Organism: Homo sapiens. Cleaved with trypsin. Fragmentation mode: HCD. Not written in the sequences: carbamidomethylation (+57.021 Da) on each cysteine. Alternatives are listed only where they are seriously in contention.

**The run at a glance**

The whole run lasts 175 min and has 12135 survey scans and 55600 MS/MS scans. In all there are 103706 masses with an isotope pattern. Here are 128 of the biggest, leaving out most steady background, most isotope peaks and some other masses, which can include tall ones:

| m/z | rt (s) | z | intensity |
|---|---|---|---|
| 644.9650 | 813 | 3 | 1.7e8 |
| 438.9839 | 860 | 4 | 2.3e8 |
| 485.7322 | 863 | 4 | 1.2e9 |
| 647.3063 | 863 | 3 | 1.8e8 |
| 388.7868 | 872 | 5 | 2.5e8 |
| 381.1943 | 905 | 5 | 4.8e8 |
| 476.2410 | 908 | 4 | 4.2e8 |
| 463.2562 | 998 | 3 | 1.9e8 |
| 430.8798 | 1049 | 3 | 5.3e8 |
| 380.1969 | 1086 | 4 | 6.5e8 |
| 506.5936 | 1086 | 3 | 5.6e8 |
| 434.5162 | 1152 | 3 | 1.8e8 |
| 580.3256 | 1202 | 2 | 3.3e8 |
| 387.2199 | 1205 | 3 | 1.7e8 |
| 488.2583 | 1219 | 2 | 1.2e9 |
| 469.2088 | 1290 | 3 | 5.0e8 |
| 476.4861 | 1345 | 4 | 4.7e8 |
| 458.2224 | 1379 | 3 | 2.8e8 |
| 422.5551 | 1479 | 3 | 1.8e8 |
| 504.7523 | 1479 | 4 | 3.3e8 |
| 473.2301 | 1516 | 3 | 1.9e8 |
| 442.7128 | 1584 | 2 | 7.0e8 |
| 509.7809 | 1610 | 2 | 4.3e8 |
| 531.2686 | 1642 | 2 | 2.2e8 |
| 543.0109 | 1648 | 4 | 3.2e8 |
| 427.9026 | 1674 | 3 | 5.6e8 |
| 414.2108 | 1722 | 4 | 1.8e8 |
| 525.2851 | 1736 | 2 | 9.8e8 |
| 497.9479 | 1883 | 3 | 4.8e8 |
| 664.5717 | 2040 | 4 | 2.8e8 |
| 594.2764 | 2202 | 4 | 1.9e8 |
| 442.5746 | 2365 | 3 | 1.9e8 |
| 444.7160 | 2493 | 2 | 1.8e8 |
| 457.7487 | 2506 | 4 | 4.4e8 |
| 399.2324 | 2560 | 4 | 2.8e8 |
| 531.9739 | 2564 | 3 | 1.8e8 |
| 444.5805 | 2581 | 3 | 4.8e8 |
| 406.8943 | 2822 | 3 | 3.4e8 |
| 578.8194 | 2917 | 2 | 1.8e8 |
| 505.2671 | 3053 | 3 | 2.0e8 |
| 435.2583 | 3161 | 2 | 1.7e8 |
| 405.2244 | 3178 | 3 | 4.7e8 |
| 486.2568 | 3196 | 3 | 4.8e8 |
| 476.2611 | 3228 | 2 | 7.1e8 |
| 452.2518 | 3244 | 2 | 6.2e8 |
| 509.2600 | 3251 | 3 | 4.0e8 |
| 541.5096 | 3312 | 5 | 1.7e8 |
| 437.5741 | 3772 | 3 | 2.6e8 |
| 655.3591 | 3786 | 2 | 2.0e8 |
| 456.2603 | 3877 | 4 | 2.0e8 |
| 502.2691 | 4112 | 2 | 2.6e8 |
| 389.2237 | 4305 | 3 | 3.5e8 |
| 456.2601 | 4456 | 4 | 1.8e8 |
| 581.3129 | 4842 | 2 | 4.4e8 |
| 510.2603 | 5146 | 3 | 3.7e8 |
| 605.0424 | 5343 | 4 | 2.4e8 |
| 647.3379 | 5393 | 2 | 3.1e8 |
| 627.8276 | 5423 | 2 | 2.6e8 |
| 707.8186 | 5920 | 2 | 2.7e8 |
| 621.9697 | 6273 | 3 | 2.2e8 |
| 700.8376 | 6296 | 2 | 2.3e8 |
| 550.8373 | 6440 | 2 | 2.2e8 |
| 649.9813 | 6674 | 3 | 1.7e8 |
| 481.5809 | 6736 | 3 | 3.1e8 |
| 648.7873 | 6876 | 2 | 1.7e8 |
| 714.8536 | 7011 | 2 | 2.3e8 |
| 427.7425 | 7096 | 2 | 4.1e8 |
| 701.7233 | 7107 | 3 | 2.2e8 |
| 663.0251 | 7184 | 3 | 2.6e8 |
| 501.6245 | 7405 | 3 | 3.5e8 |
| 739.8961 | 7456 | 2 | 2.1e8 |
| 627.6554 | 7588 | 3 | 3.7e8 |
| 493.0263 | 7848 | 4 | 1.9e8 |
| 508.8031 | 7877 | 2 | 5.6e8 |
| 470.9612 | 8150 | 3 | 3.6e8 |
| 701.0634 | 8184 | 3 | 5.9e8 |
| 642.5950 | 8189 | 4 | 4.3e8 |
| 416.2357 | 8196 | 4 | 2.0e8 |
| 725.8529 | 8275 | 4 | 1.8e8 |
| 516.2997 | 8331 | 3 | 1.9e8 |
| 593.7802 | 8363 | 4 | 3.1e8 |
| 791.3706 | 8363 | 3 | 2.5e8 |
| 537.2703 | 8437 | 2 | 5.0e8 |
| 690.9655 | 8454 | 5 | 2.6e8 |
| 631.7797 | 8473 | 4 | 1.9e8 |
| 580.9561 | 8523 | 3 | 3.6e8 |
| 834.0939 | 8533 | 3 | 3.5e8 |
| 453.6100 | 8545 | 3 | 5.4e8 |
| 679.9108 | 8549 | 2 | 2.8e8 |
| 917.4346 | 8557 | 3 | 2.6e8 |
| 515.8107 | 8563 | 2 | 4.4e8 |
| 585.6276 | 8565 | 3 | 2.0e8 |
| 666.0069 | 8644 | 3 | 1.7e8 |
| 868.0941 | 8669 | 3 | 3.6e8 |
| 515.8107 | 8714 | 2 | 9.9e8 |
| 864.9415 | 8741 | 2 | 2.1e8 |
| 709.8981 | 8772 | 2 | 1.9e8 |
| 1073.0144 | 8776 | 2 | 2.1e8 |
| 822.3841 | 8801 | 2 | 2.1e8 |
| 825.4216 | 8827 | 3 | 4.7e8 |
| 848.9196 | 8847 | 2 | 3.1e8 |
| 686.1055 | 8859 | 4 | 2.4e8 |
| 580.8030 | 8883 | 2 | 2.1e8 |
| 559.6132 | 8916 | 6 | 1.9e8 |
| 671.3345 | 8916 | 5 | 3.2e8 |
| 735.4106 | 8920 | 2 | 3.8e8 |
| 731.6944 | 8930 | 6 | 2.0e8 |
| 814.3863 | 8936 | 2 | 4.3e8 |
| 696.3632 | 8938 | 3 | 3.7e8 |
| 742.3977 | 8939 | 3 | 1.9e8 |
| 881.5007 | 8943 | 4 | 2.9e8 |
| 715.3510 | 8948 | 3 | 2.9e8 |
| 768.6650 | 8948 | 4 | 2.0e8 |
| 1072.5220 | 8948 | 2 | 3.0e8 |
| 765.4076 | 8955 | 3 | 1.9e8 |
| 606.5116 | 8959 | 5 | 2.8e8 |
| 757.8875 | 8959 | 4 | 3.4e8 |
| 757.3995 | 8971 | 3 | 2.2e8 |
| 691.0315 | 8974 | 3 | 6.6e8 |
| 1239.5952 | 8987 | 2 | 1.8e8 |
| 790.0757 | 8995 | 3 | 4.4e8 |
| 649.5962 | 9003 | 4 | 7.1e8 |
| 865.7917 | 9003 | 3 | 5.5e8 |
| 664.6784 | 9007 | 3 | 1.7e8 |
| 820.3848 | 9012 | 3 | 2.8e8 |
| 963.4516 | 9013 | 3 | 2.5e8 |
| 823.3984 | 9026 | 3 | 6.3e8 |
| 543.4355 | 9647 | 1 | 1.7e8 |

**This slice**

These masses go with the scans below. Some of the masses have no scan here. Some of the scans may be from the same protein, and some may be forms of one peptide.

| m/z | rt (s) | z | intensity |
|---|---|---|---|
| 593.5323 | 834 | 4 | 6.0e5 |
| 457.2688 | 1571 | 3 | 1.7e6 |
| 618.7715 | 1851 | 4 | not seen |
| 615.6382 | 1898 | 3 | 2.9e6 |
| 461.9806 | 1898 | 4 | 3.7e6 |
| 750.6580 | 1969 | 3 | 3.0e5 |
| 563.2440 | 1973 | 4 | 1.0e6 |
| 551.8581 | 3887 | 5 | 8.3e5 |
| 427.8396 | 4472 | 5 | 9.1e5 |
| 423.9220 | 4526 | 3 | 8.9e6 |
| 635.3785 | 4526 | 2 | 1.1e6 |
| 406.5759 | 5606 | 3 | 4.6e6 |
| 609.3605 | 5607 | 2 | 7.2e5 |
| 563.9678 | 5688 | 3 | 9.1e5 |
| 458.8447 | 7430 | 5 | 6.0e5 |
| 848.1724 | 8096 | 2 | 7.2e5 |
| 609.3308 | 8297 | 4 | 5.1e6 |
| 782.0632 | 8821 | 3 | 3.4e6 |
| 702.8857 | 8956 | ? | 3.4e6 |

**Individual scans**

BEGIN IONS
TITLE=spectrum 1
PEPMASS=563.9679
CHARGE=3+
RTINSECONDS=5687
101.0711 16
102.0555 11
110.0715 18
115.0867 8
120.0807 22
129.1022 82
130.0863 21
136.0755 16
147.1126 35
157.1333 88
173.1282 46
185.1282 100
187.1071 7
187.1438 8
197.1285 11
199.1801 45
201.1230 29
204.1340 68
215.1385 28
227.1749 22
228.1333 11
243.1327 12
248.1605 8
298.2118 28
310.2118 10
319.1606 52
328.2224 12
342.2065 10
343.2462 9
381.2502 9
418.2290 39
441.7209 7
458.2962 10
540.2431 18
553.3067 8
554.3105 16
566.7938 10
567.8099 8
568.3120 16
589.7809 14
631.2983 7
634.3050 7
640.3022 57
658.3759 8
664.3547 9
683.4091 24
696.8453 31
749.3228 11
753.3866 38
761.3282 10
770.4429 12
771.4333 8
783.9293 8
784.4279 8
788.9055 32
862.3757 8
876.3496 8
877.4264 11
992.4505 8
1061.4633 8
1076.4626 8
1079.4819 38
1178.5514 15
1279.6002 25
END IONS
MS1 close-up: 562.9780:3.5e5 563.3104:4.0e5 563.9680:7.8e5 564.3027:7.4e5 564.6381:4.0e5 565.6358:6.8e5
Matches:
1. IALITVSDKDTDVN[Deamidated]GK	firm, 99%
From: Protocadherin-9 (PCDH9, Q9HC56)
Identified fragments: b2 at 185.1282; a2 at 157.1333; y1-H2O at 129.1022; y2 at 204.1340; y12++ at 640.3022; y3 at 319.1606; int. TV-CO at 173.1282; int. LI-CO at 199.1801; y4 at 418.2290; y14++ at 753.3866; y10 at 1079.4819; y1 at 147.1126; y15++ at 788.9055; y13++ at 696.8453; int. TV at 201.1230; int. IT at 215.1385; b3 at 298.2118; y12 at 1279.6002; int. LI at 227.1749; y1-NH3 at 130.0863; y10++ at 540.2431; y11 at 1178.5514; y11++ at 589.7809; int. LIT at 328.2224; y8 at 877.4264; y7 at 749.3228; int. IT-H2O at 197.1285; int. LIT-H2O at 310.2118; y10-H2O at 1061.4633; y9 at 992.4505; int. IT-CO at 187.1438; y2-NH3 at 187.1071; y12-H2O++ at 631.2983; y6 at 634.3050

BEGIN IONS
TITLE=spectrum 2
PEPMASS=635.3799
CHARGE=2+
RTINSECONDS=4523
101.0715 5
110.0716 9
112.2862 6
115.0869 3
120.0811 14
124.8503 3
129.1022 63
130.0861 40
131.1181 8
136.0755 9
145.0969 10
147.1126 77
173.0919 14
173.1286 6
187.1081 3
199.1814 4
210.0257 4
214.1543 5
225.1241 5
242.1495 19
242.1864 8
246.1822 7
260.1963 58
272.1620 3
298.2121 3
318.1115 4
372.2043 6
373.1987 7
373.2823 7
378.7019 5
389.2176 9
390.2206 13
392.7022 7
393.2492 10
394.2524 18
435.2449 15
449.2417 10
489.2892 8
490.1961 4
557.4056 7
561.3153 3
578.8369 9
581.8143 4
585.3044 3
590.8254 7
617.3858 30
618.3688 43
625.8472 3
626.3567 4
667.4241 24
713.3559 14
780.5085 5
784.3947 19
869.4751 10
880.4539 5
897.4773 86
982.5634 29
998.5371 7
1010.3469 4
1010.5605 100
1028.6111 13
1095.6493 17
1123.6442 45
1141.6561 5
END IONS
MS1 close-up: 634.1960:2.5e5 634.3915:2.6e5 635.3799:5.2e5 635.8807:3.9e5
Matches:
1. LQAERDALILK	firm, 98%
From: Rho GTPase-activating protein 35 (ARHGAP35, Q9NRY4)
Identified fragments: b9 at 1010.5605; b8 at 897.4773; y1 at 147.1126; y1-H2O at 129.1022; y2 at 260.1963; b10 at 1123.6442; y1-NH3 at 130.0861; a9 at 982.5634; b7 at 784.3947; b2 at 242.1495; a10 at 1095.6493; b6 at 713.3559; y9 at 1028.6111; b8++ at 449.2417; y10++ at 578.8369; y2-H2O at 242.1864; b7++ at 392.7022; y5 at 557.4056; y3 at 373.2823; imm(Q) at 101.0715; b2-NH3 at 225.1241; a2 at 214.1543; b8-NH3 at 880.4539; int. ALI at 298.2121

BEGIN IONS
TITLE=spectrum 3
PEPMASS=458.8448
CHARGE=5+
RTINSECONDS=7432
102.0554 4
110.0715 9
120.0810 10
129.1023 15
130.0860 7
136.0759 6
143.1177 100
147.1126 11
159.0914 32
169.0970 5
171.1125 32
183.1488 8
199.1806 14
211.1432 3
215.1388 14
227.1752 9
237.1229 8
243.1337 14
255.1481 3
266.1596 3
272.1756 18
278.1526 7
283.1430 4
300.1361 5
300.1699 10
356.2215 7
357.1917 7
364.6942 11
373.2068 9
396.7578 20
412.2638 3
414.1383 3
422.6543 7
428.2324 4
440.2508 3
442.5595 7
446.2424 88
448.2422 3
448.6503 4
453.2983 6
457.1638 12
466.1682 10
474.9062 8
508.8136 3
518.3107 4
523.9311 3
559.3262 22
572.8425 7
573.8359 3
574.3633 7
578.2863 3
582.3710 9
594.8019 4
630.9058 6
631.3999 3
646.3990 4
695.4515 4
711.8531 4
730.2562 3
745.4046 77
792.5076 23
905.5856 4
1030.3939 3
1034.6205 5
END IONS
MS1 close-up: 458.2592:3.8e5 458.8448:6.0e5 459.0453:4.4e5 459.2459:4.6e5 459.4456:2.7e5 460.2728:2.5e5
Matches:
1. SSHCGSNNSVLLELPIGLHKK	firm, 99%
From: Rho GTPase-activating protein 35 (ARHGAP35, Q9NRY4)
Identified fragments: y7 at 792.5076; y7++ at 396.7578; y1-H2O at 129.1023; b9-H2O++ at 457.1638; y1 at 147.1126; b9++ at 466.1682; imm(H) at 110.0715; y5 at 582.3710; y10++ at 574.3633; y1-NH3 at 130.0860; b8++ at 422.6543; y11++ at 630.9058; y8++ at 453.2983; y9 at 1034.6205; int. PIGLH at 518.3107; imm(E) at 102.0554; y6 at 695.4515; int. PIGLHK at 646.3990; y8 at 905.5856; y9-H2O++ at 508.8136; y3 at 412.2638; b8-NH3++ at 414.1383; b7 at 730.2562; b10 at 1030.3939
Probably mixed in: AVWLPAMK, charge 2, m/z 458.26; its peaks: b2 at 171.1125; y2 at 278.1526; b3 at 357.1917; y4 at 446.2424; y5 at 559.3262; y6 at 745.4046

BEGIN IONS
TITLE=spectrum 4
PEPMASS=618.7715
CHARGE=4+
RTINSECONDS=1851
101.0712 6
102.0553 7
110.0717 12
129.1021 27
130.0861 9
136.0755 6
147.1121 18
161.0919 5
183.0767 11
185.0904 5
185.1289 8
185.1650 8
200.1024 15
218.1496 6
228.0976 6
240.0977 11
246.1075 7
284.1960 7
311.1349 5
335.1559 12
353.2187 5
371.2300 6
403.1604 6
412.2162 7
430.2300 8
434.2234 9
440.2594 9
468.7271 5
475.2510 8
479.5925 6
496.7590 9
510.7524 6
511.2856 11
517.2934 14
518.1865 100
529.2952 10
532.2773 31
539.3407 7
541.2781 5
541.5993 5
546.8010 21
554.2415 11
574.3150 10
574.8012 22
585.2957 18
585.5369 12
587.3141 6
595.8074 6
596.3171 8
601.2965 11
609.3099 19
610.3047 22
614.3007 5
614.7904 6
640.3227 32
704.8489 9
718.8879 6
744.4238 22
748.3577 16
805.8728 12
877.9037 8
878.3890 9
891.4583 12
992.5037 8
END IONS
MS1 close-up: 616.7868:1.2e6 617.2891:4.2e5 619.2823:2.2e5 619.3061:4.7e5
Matches:
1. AQSN[Deamidated]GSGNGSDSEMDTSSLERGRK with an M+1 precursor	tentative, 45%
2. AQSNGSGN[Deamidated]GSDSEMDTSSLERGRK with an M+1 precursor	tentative, 40%
From: Rho GTPase-activating protein 35 (ARHGAP35, Q9NRY4)
Identified fragments, assuming the first: y11++ at 640.3227; y1-H2O at 129.1021; y10++ at 574.8012; y1 at 147.1121; y13++ at 748.3577; b2 at 200.1024; y9++ at 517.2934; y14++ at 805.8728; b2-NH3 at 183.0767; y1-NH3 at 130.0861; y12++ at 704.8489; y16++ at 877.9037; imm(E) at 102.0553; imm(Q) at 101.0712

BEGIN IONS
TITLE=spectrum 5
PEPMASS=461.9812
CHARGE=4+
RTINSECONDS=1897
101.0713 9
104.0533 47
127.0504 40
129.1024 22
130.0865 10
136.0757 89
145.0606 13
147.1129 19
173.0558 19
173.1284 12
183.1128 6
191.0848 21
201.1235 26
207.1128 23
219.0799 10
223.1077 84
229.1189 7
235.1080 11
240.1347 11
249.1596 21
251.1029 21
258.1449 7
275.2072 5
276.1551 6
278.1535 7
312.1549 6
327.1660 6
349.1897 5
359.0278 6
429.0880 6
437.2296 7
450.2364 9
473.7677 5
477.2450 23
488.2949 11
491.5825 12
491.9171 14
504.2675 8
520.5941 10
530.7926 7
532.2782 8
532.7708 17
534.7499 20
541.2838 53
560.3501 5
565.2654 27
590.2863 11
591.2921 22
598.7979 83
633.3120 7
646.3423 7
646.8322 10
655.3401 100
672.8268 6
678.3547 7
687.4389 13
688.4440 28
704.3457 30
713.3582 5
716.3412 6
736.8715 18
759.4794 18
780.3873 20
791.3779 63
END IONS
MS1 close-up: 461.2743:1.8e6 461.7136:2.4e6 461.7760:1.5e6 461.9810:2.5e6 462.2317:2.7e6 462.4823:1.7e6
Matches:
1. GDLSYLDQGHRDGQRK	firm, 99%
From: Rho GTPase-activating protein 35 (ARHGAP35, Q9NRY4)
Identified fragments: y11++ at 655.3401; imm(Y) at 136.0757; int. SY-CO at 223.1077; y10++ at 598.7979; y9++ at 541.2838; int. LS at 201.1235; y1-H2O at 129.1024; int. SY at 251.1029; y13++ at 780.3873; y1 at 147.1129; b2 at 173.0558; y12++ at 736.8715; y9-NH3++ at 532.7708; y12+++ isotope at 491.9171; a2 at 145.0606; int. LS-CO at 173.1284; y12+++ at 491.5825; y10-NH3++ at 590.2863; y4 at 488.2949; y11-NH3++ at 646.8322; y1-NH3 at 130.0865; y13+++ at 520.5941; imm(Q) at 101.0713; y9-H2O++ at 532.2782; int. DL at 229.1189; y11+++ at 437.2296; a3 at 258.1449; int. LS-H2O at 183.1128

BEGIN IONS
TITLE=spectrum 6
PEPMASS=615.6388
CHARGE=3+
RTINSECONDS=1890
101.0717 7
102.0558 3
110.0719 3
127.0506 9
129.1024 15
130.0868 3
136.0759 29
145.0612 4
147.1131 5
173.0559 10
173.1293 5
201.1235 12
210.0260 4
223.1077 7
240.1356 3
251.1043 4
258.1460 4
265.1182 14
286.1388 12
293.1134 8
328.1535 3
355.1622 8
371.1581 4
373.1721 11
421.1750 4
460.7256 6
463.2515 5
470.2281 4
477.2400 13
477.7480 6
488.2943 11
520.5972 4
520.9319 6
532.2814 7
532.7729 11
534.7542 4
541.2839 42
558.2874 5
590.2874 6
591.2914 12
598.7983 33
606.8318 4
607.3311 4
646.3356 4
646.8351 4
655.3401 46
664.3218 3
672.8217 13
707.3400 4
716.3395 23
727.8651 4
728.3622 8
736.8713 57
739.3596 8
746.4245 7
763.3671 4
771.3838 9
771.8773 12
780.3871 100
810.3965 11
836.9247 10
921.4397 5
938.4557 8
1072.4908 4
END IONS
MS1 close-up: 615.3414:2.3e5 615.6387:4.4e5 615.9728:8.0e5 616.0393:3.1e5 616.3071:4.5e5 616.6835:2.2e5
The same neutral mass as scan 5, at another charge and at about the same time. Shared peaks include scan 5's y1, y4, y9++, y10++, y11++, y12++, y13++ and y13+++.
Matches:
1. GDLSYLDQGHRDGQRK	firm, 99%
From: Rho GTPase-activating protein 35 (ARHGAP35, Q9NRY4)
Identified fragments: y13++ at 780.3871; y12++ at 736.8713; y11++ at 655.3401; y9++ at 541.2839; y10++ at 598.7983; imm(Y) at 136.0759; y1-H2O at 129.1024; b3 at 286.1388; int. LS at 201.1235; y13-NH3++ at 771.8773; y4 at 488.2943; y9-NH3++ at 532.7729; b4 at 373.1721; b2 at 173.0559; y14++ at 836.9247; y13-H2O++ at 771.3838; b4-H2O at 355.1622; y12-NH3++ at 728.3622; y9-H2O++ at 532.2814; imm(Q) at 101.0717; int. SY-CO at 223.1077; y13+++ isotope at 520.9319; y10-NH3++ at 590.2874; y1 at 147.1131; y14+++ at 558.2874; int. LS-CO at 173.1293; y12-H2O++ at 727.8651; y13+++ at 520.5972; int. SY at 251.1043; a3 at 258.1460; a2 at 145.0612; y11-H2O++ isotope at 646.8351; y11-H2O++ at 646.3356; imm(H) at 110.0719; y1-NH3 at 130.0868
Probably mixed in: YEQAFETSQK, charge 2, m/z 615.78; its peaks: b2 at 293.1134; b3 at 421.1750; y4 at 463.2515; y6 at 739.3596; y7 at 810.3965; y8 at 938.4557

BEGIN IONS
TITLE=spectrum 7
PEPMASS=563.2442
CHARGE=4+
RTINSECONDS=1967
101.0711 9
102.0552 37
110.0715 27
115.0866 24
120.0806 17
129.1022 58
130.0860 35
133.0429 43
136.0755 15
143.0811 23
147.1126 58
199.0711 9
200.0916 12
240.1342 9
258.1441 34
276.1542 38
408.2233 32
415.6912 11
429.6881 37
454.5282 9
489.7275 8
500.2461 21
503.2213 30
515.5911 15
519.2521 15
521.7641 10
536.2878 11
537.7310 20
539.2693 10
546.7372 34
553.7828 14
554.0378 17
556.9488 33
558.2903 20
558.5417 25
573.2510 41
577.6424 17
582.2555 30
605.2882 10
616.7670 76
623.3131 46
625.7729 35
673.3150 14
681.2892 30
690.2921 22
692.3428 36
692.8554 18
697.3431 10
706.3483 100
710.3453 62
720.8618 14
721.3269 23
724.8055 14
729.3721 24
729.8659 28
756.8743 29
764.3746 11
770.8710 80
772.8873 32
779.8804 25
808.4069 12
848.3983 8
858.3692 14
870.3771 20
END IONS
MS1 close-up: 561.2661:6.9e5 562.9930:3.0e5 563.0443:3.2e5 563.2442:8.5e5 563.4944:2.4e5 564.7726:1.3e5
Matches:
1. RSSTSSDHFSASECSSQGGFK with an M+1 precursor	firm, 99%
From: Protocadherin-9 (PCDH9, Q9HC56)
Identified fragments: b12-H2O++ at 616.7670; y7 at 710.3453; y1-H2O at 129.1022; y1 at 147.1126; y6 at 623.3131; imm(C(cam)) at 133.0429; b11-H2O++ at 573.2510; imm(E) at 102.0552; b8++ at 429.6881; y1-NH3 at 130.0860; b12++ at 625.7729; b10++ at 546.7372; y4 at 408.2233; b13-H2O++ at 681.2892; b11++ at 582.2555; b9++ at 503.2213; imm(H) at 110.0715; b13++ at 690.2921; y8 at 870.3771; b10-H2O++ at 537.7310; imm(F) at 120.0806; b5 at 519.2521; b8 at 858.3692; imm(Q) at 101.0711

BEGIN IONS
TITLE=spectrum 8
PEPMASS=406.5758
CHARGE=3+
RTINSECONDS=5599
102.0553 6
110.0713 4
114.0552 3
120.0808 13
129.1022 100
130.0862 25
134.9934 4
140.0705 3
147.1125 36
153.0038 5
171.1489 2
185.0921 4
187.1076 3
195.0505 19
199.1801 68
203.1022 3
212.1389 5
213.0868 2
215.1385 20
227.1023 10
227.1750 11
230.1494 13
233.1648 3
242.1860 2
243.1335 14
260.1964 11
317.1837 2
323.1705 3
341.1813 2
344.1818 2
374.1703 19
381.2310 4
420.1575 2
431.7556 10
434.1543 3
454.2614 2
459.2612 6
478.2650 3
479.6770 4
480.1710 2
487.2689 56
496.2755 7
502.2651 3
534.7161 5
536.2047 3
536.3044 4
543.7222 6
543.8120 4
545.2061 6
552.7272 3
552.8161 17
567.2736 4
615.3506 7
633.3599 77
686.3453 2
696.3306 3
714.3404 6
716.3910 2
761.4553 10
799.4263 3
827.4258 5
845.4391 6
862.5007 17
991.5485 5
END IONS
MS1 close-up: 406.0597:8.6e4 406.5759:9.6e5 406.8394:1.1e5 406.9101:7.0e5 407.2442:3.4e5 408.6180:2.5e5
Matches:
1. LLETKPEFLK	firm, 99%
From: Rho GTPase-activating protein 35 (ARHGAP35, Q9NRY4)
Identified fragments: y1-H2O at 129.1022; y5 at 633.3599; a2 at 199.1801; y8-H2O++ at 487.2689; y1 at 147.1125; y1-NH3 at 130.0862; int. LE-CO at 215.1385; int. PEF at 374.1703; y7 at 862.5007; y9++ at 552.8161; int. LE at 243.1335; imm(F) at 120.0808; int. TK at 230.1494; b2 at 227.1750; y2 at 260.1964; int. PE at 227.1023; y6 at 761.4553; y7++ at 431.7556; y8++ at 496.2755; y5-H2O at 615.3506; imm(E) at 102.0553; int. TK-H2O at 212.1389; y8 at 991.5485; y4 at 536.3044; y9-H2O++ at 543.8120; y6++ at 381.2310; int. KPEF at 502.2651; y2-H2O at 242.1860; int. LET at 344.1818; y5++ at 317.1837

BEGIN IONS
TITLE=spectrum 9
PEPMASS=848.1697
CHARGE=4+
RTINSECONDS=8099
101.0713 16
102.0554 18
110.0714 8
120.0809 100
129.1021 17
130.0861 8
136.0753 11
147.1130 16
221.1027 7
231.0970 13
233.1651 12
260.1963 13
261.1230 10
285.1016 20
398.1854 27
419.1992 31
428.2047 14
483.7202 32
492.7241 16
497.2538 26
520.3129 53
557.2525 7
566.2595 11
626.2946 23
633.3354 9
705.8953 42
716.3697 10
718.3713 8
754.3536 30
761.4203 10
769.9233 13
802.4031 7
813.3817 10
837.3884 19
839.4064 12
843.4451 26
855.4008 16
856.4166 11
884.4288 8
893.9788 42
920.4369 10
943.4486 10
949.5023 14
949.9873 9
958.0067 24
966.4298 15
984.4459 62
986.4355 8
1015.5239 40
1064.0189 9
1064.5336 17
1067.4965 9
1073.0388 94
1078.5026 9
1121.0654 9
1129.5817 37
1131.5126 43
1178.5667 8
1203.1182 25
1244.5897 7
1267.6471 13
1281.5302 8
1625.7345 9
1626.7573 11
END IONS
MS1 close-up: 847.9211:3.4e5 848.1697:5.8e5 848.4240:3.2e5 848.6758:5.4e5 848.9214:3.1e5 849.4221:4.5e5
Matches:
1. M[Oxidation]HIVEQTEFIDDQTFQPHRSTALQPYIK with an M+1 precursor	good, 95%
From: Rho GTPase-activating protein 35 (ARHGAP35, Q9NRY4)
Identified fragments: imm(F) at 120.0809; y18++ at 1073.0388; b8 at 984.4459; y4 at 520.3129; b9 at 1131.5126; y12++ at 705.8953; y15++ at 893.9788; y17++ at 1015.5239; y19++ at 1129.5817; b8-H2O++ at 483.7202; b7-H2O++ at 419.1992; b6 at 754.3536; b3 at 398.1854; b4 at 497.2538; y20++ at 1203.1182; y16++ at 958.0067; b5 at 626.2946; b2 at 285.1016; b7-H2O at 837.3884; imm(E) at 102.0554; y1-H2O at 129.1021; y18-NH3++ at 1064.5336; b8++ at 492.7241; b7 at 855.4008; y1 at 147.1130; imm(Q) at 101.0713; b8-H2O at 966.4298; y16-NH3++ at 949.5023; b7++ at 428.2047; y21++ at 1267.6471; y13++ at 769.9233; y2 at 260.1963; int. TE at 231.0970; imm(Y) at 136.0753; b9++ at 566.2595; int. PY at 261.1230; y19-NH3++ at 1121.0654; imm(H) at 110.0714; y1-NH3 at 130.0861; b2-CH4SO at 221.1027; b10 at 1244.5897; b9-H2O++ at 557.2525

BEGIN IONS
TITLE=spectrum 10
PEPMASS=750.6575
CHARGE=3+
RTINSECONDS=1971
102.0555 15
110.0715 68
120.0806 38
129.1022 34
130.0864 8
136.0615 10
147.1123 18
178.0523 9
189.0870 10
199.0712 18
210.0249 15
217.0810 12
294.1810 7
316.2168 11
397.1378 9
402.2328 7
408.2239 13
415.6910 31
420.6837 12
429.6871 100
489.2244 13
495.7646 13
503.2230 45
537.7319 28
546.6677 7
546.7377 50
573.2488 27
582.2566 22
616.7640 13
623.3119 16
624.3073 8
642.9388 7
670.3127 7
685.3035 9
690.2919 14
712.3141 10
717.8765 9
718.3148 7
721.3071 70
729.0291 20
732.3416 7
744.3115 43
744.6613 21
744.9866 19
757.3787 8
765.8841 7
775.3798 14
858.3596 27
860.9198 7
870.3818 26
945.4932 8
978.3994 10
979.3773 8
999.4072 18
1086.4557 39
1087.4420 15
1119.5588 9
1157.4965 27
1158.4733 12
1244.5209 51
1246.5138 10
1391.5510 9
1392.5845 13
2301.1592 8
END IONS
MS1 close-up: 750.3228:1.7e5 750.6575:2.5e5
Matches:
1. RSSTSSDHFSASECSSQGGFK with an M+1 precursor	firm, 99%
From: Protocadherin-9 (PCDH9, Q9HC56)
Identified fragments: b8++ at 429.6871; b7 at 721.3071; imm(H) at 110.0715; y12 at 1244.5209; b10++ at 546.7377; b9++ at 503.2230; p-H2O+++ at 744.3115; y10 at 1086.4557; imm(F) at 120.0806; y1-H2O at 129.1022; b10-H2O++ at 537.7319; y11 at 1157.4965; b11-H2O++ at 573.2488; b8 at 858.3596; y8 at 870.3818; b11++ at 582.2566; int. SE-H2O at 199.0712; y9 at 999.4072; y1 at 147.1123; y6 at 623.3119; imm(E) at 102.0555; b13++ at 690.2919; y4 at 408.2239; b12-H2O++ at 616.7640; int. SE at 217.0810; b8-H2O++ at 420.6837; int. ST at 189.0870; b19++ at 978.3994; y1-NH3 at 130.0864; y2 at 294.1810

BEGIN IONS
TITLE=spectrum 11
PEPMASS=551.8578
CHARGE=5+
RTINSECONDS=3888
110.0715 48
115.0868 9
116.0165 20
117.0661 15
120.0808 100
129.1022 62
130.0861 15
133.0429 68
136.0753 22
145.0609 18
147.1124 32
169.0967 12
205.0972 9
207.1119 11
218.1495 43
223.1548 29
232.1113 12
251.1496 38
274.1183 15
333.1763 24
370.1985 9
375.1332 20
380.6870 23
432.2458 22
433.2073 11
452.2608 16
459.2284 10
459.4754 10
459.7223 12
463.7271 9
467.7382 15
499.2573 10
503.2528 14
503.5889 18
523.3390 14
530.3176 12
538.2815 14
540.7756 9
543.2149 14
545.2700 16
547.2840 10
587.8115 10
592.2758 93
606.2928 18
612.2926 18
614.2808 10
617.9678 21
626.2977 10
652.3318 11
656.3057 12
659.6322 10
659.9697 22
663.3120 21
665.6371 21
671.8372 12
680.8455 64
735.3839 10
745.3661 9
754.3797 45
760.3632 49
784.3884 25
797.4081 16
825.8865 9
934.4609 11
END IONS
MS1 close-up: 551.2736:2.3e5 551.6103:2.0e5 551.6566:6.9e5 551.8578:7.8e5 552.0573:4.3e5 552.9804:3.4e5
Matches:
1. HIHFVYHPTKETCPSCPACVDAK with an M+1 precursor	firm, 99%
From: Rho GTPase-activating protein 35 (ARHGAP35, Q9NRY4)
Identified fragments: imm(F) at 120.0808; y5 at 592.2758; imm(C(cam)) at 133.0429; y1-H2O at 129.1022; y7 at 760.3632; imm(H) at 110.0715; y2 at 218.1495; b2 at 251.1496; y1 at 147.1124; a2 at 223.1548; y3 at 333.1763; y7++ at 380.6870; y4 at 432.2458; imm(Y) at 136.0753; y6 at 663.3120; b16+++ at 665.6371; int. CVD at 375.1332; b15+++ at 612.2926; b6 at 797.4081; b7++ at 467.7382; y1-NH3 at 130.0861; int. PA at 169.0967; b7 at 934.4609; b3-H2O at 370.1985; b13++ at 825.8865

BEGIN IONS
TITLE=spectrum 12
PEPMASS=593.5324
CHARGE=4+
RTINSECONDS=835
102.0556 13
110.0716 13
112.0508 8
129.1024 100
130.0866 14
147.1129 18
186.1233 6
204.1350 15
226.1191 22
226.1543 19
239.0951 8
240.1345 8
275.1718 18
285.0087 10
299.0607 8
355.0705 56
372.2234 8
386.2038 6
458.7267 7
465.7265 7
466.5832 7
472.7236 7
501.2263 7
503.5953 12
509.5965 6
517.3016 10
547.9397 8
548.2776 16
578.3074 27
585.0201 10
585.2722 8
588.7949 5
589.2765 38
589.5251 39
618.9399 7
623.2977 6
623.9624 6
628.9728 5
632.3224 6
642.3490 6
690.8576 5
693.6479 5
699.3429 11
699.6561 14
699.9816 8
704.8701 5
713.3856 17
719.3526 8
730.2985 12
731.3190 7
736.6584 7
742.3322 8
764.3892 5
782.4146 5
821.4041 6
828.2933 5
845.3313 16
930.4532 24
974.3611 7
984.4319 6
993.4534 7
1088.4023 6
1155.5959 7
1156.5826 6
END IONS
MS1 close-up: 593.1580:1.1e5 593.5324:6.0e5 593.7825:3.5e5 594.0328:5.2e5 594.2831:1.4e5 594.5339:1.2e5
Matches:
1. KEQDNDDENKPKPNSDLEAGK	firm, 99%
From: Sodium channel protein type 3 subunit alpha (SCN3A, Q9NY46)
Identified fragments: y1-H2O at 129.1024; p-NH3++++ isotope at 589.5251; p-NH3++++ at 589.2765; y11++ at 578.3074; y9 at 930.4532; int. KP at 226.1543; y3 at 275.1718; y1 at 147.1129; b7 at 845.3313; y2 at 204.1350; b18+++ at 699.6561; y1-NH3 at 130.0866; imm(E) at 102.0556; b6 at 730.2985; y5 at 517.3016; b2-H2O at 240.1345; y15+++ at 547.9397; y7 at 719.3526; b20+++ at 742.3322; b8 at 974.3611; b4 at 501.2263; y11 at 1155.5959; b16+++ at 618.9399; y9++ at 465.7265; y18++ at 993.4534; y13+++ at 466.5832; y6 at 632.3224; y2-H2O at 186.1233; b3 at 386.2038; y14+++ at 509.5965; y12++ at 642.3490; b9 at 1088.4023; b17++ at 984.4319; y15++ at 821.4041; y13-NH3++ at 690.8576; b7-NH3 at 828.2933

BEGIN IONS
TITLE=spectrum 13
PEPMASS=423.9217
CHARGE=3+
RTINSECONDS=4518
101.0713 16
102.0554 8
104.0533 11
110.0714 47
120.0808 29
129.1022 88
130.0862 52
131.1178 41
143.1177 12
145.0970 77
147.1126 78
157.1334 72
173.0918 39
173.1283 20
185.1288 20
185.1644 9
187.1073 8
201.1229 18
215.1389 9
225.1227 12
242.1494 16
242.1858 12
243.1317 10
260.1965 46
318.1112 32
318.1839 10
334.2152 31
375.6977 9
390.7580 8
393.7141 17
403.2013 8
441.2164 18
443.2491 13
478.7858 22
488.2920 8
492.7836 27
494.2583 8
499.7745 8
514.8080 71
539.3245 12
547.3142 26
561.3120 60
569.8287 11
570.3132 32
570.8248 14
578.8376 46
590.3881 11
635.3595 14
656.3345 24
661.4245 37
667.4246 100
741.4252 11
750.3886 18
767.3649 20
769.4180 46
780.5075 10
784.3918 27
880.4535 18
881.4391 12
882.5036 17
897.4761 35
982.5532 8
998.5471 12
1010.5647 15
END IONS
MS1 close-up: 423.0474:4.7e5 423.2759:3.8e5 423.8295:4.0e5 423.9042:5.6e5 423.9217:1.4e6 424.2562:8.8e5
The same neutral mass as scan 2, in a different charge state and at about the same time. The peaks in common include that scan's b2, b7, b8, b9, y1, y2 and y10++.
Matches:
1. LQAERDALILK	firm, 99%
From: Rho GTPase-activating protein 35 (ARHGAP35, Q9NRY4)
Identified fragments: y1-H2O at 129.1022; y1 at 147.1126; y9++ at 514.8080; y1-NH3 at 130.0862; y10++ at 578.8376; y2 at 260.1965; b8 at 897.4761; b7 at 784.3918; b7-NH3 at 767.3649; b8-NH3 at 880.4535; imm(Q) at 101.0713; b2 at 242.1494; b9 at 1010.5647; y2-H2O at 242.1858; b2-NH3 at 225.1227; y10-H2O++ at 569.8287; imm(E) at 102.0554

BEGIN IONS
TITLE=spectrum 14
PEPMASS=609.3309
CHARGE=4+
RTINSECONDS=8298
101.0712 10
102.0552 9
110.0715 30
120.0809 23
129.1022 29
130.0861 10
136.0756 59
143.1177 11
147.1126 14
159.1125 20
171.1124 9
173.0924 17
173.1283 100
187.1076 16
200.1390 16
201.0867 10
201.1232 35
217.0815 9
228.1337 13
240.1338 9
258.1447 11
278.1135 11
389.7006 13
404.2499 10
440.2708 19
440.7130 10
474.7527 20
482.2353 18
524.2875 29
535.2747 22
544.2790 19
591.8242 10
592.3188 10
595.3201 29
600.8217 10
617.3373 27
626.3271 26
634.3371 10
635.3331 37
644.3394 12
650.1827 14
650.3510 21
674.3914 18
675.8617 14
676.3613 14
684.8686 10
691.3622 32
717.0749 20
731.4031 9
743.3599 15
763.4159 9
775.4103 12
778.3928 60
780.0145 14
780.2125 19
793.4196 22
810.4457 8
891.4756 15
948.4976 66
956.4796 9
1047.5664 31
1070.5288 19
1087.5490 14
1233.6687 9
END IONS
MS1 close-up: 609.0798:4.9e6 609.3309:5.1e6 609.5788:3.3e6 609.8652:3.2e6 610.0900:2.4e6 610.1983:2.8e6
Matches:
1. QDVRIPTYNISVVGLSGTEKEK with an M+1 precursor	firm, 99%
From: Rho GTPase-activating protein 35 (ARHGAP35, Q9NRY4)
Identified fragments: int. IS-CO at 173.1283; y9 at 948.4976; y7 at 778.3928; imm(Y) at 136.0756; b11-H2O++ at 635.3331; int. IS at 201.1232; y6 at 691.3622; y10 at 1047.5664; y1-H2O at 129.1022; b5-NH3 at 595.3201; y10++ at 524.2875; y12++ at 617.3373; b9-H2O++ at 535.2747; b7-NH3 at 793.4196; int. SV-CO at 159.1125; y9++ at 474.7527; b9++ at 544.2790; b9-NH3 at 1070.5288; b4-NH3 at 482.2353; int. SV at 187.1076; int. NI-CO at 200.1390; y8 at 891.4756; y1 at 147.1126; b9 at 1087.5490; int. NI at 228.1337; y7++ at 389.7006; b11++ at 644.3394; int. GL-CO at 143.1177; y2-H2O at 258.1447; int. YN at 278.1135; y5 at 634.3371; y3 at 404.2499; y1-NH3 at 130.0861; b10++ at 600.8217; a1 at 101.0712; b12-H2O++ at 684.8686; b8-NH3 at 956.4796; y12 at 1233.6687; int. GL at 171.1124; imm(E) at 102.0552; b7 at 810.4457

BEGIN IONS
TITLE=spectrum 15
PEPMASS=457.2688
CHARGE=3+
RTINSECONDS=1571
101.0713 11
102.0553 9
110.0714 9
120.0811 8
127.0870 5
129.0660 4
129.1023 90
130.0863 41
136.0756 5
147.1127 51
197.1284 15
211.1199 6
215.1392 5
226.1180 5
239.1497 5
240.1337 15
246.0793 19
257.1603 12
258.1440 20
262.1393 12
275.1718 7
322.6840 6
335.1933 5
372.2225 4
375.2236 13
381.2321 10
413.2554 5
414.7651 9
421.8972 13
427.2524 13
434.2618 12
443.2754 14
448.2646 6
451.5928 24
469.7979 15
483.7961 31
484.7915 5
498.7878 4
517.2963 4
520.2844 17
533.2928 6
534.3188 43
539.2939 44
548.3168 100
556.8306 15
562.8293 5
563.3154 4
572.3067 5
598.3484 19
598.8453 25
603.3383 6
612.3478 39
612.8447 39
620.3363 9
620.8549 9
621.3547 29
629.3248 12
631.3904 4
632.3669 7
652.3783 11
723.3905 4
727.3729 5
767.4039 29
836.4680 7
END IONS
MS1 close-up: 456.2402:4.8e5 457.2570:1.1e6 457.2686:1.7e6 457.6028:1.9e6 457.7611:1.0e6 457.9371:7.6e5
Matches:
1. LDRQRALLEQK	firm, 99%
From: Tubby protein homolog (TUB, P50607)
Identified fragments: b9++ at 548.3168; y1-H2O at 129.1023; y1 at 147.1127; y1-NH3 at 130.0863; b10++ isotope at 612.8447; b10++ at 612.3478; b8++ at 483.7961; p-NH3+++ at 451.5928; y2-NH3 at 258.1440; b7++ at 427.2524; y2-H2O at 257.1603; imm(Q) at 101.0713; y9+++ at 381.2321; imm(E) at 102.0553; y2 at 275.1718; b7-NH3 at 836.4680; b10-H2O++ at 603.3383; y9-NH3++ at 562.8293; b5++ at 335.1933; b6-NH3 at 723.3905; y4 at 517.2963

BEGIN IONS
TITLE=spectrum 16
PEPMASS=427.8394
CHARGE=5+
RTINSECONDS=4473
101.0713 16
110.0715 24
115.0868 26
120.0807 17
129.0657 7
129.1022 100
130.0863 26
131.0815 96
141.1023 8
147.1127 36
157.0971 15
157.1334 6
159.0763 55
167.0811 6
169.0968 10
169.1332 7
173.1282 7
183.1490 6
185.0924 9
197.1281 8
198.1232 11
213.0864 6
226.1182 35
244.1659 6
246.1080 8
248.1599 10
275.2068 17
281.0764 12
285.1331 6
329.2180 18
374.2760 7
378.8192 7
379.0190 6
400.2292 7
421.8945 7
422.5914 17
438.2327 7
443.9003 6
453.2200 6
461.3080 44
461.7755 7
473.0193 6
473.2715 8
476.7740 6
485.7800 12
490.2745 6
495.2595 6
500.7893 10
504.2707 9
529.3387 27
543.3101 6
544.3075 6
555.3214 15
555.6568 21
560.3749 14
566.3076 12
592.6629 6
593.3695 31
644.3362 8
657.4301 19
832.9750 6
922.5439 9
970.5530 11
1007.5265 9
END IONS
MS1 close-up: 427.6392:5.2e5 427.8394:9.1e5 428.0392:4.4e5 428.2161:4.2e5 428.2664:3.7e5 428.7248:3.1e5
Matches:
1. SASPQPAFHLKPDTPVSVKK with an M+1 precursor	firm, 99%
From: Protocadherin-9 (PCDH9, Q9HC56)
Identified fragments: y1-H2O at 129.1022; a2 at 131.0815; b2 at 159.0763; y4 at 461.3080; y1 at 147.1127; int. PQ at 226.1182; y1-NH3 at 130.0863; imm(H) at 110.0715; y15+++ isotope at 555.6568; y6 at 657.4301; y6++ at 329.2180; imm(F) at 120.0807; y2 at 275.2068; imm(Q) at 101.0713; y15+++ at 555.3214; int. SP-CO at 157.0971; y5 at 560.3749; y9++ at 485.7800; int. PAFHL at 566.3076; int. PQ-CO at 198.1232; y9 at 970.5530; int. PA at 169.0968; int. SP at 185.0924; int. PA-CO at 141.1023; int. PV at 197.1281; b3 at 246.1080; int. PV-CO at 169.1332; y3 at 374.2760; b9-H2O++ at 453.2200; y9-H2O++ at 476.7740; int. FH at 285.1331; int. PD at 213.0864; int. SP-H2O at 167.0811

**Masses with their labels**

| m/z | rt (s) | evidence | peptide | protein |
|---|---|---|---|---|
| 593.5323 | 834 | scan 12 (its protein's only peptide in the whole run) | KEQDNDDENKPKPNSDLEAGK | SCN3A (rests on one peptide) |
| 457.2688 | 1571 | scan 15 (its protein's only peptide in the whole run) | LDRQRALLEQK | TUB (rests on one peptide) |
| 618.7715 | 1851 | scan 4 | AQSN[Deamidated]GSGNGSDSEMDTSSLERGRK with an M+1 precursor (uncertain) | ARHGAP35 |
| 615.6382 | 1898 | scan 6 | GDLSYLDQGHRDGQRK | ARHGAP35 |
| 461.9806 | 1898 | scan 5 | GDLSYLDQGHRDGQRK | ARHGAP35 |
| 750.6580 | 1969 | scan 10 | RSSTSSDHFSASECSSQGGFK with an M+1 precursor | PCDH9 |
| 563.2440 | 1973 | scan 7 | RSSTSSDHFSASECSSQGGFK with an M+1 precursor | PCDH9 |
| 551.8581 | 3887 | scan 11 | HIHFVYHPTKETCPSCPACVDAK with an M+1 precursor | ARHGAP35 |
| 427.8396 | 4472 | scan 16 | SASPQPAFHLKPDTPVSVKK with an M+1 precursor | PCDH9 |
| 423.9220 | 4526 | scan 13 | LQAERDALILK | ARHGAP35 |
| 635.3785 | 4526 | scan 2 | LQAERDALILK | ARHGAP35 |
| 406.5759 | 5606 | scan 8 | LLETKPEFLK | ARHGAP35 |
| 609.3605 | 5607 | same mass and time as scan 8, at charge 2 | LLETKPEFLK | ARHGAP35 |
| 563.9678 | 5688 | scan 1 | IALITVSDKDTDVN[Deamidated]GK | PCDH9 |
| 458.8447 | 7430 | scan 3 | SSHCGSNNSVLLELPIGLHKK | ARHGAP35 |
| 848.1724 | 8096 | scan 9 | M[Oxidation]HIVEQTEFIDDQTFQPHRSTALQPYIK with an M+1 precursor | ARHGAP35 |
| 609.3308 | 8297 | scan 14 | QDVRIPTYNISVVGLSGTEKEK with an M+1 precursor | ARHGAP35 |
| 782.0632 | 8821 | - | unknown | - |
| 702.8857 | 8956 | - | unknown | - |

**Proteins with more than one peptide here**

- Scans 1, 7, 10 and 16: 3 peptides of Protocadherin-9 (PCDH9, Q9HC56). These scans cover residues 383-398, 941-960 and 983-1003 of its 1237 residues.
- Scans 2, 3, 4, 5, 6, 8, 9, 11, 13 and 14: 8 peptides of Rho GTPase-activating protein 35 (ARHGAP35, Q9NRY4). These scans cover residues 7-28, 91-118, 369-378, 536-569, 811-831, 1054-1069 and 1125-1148 of its 1499 residues.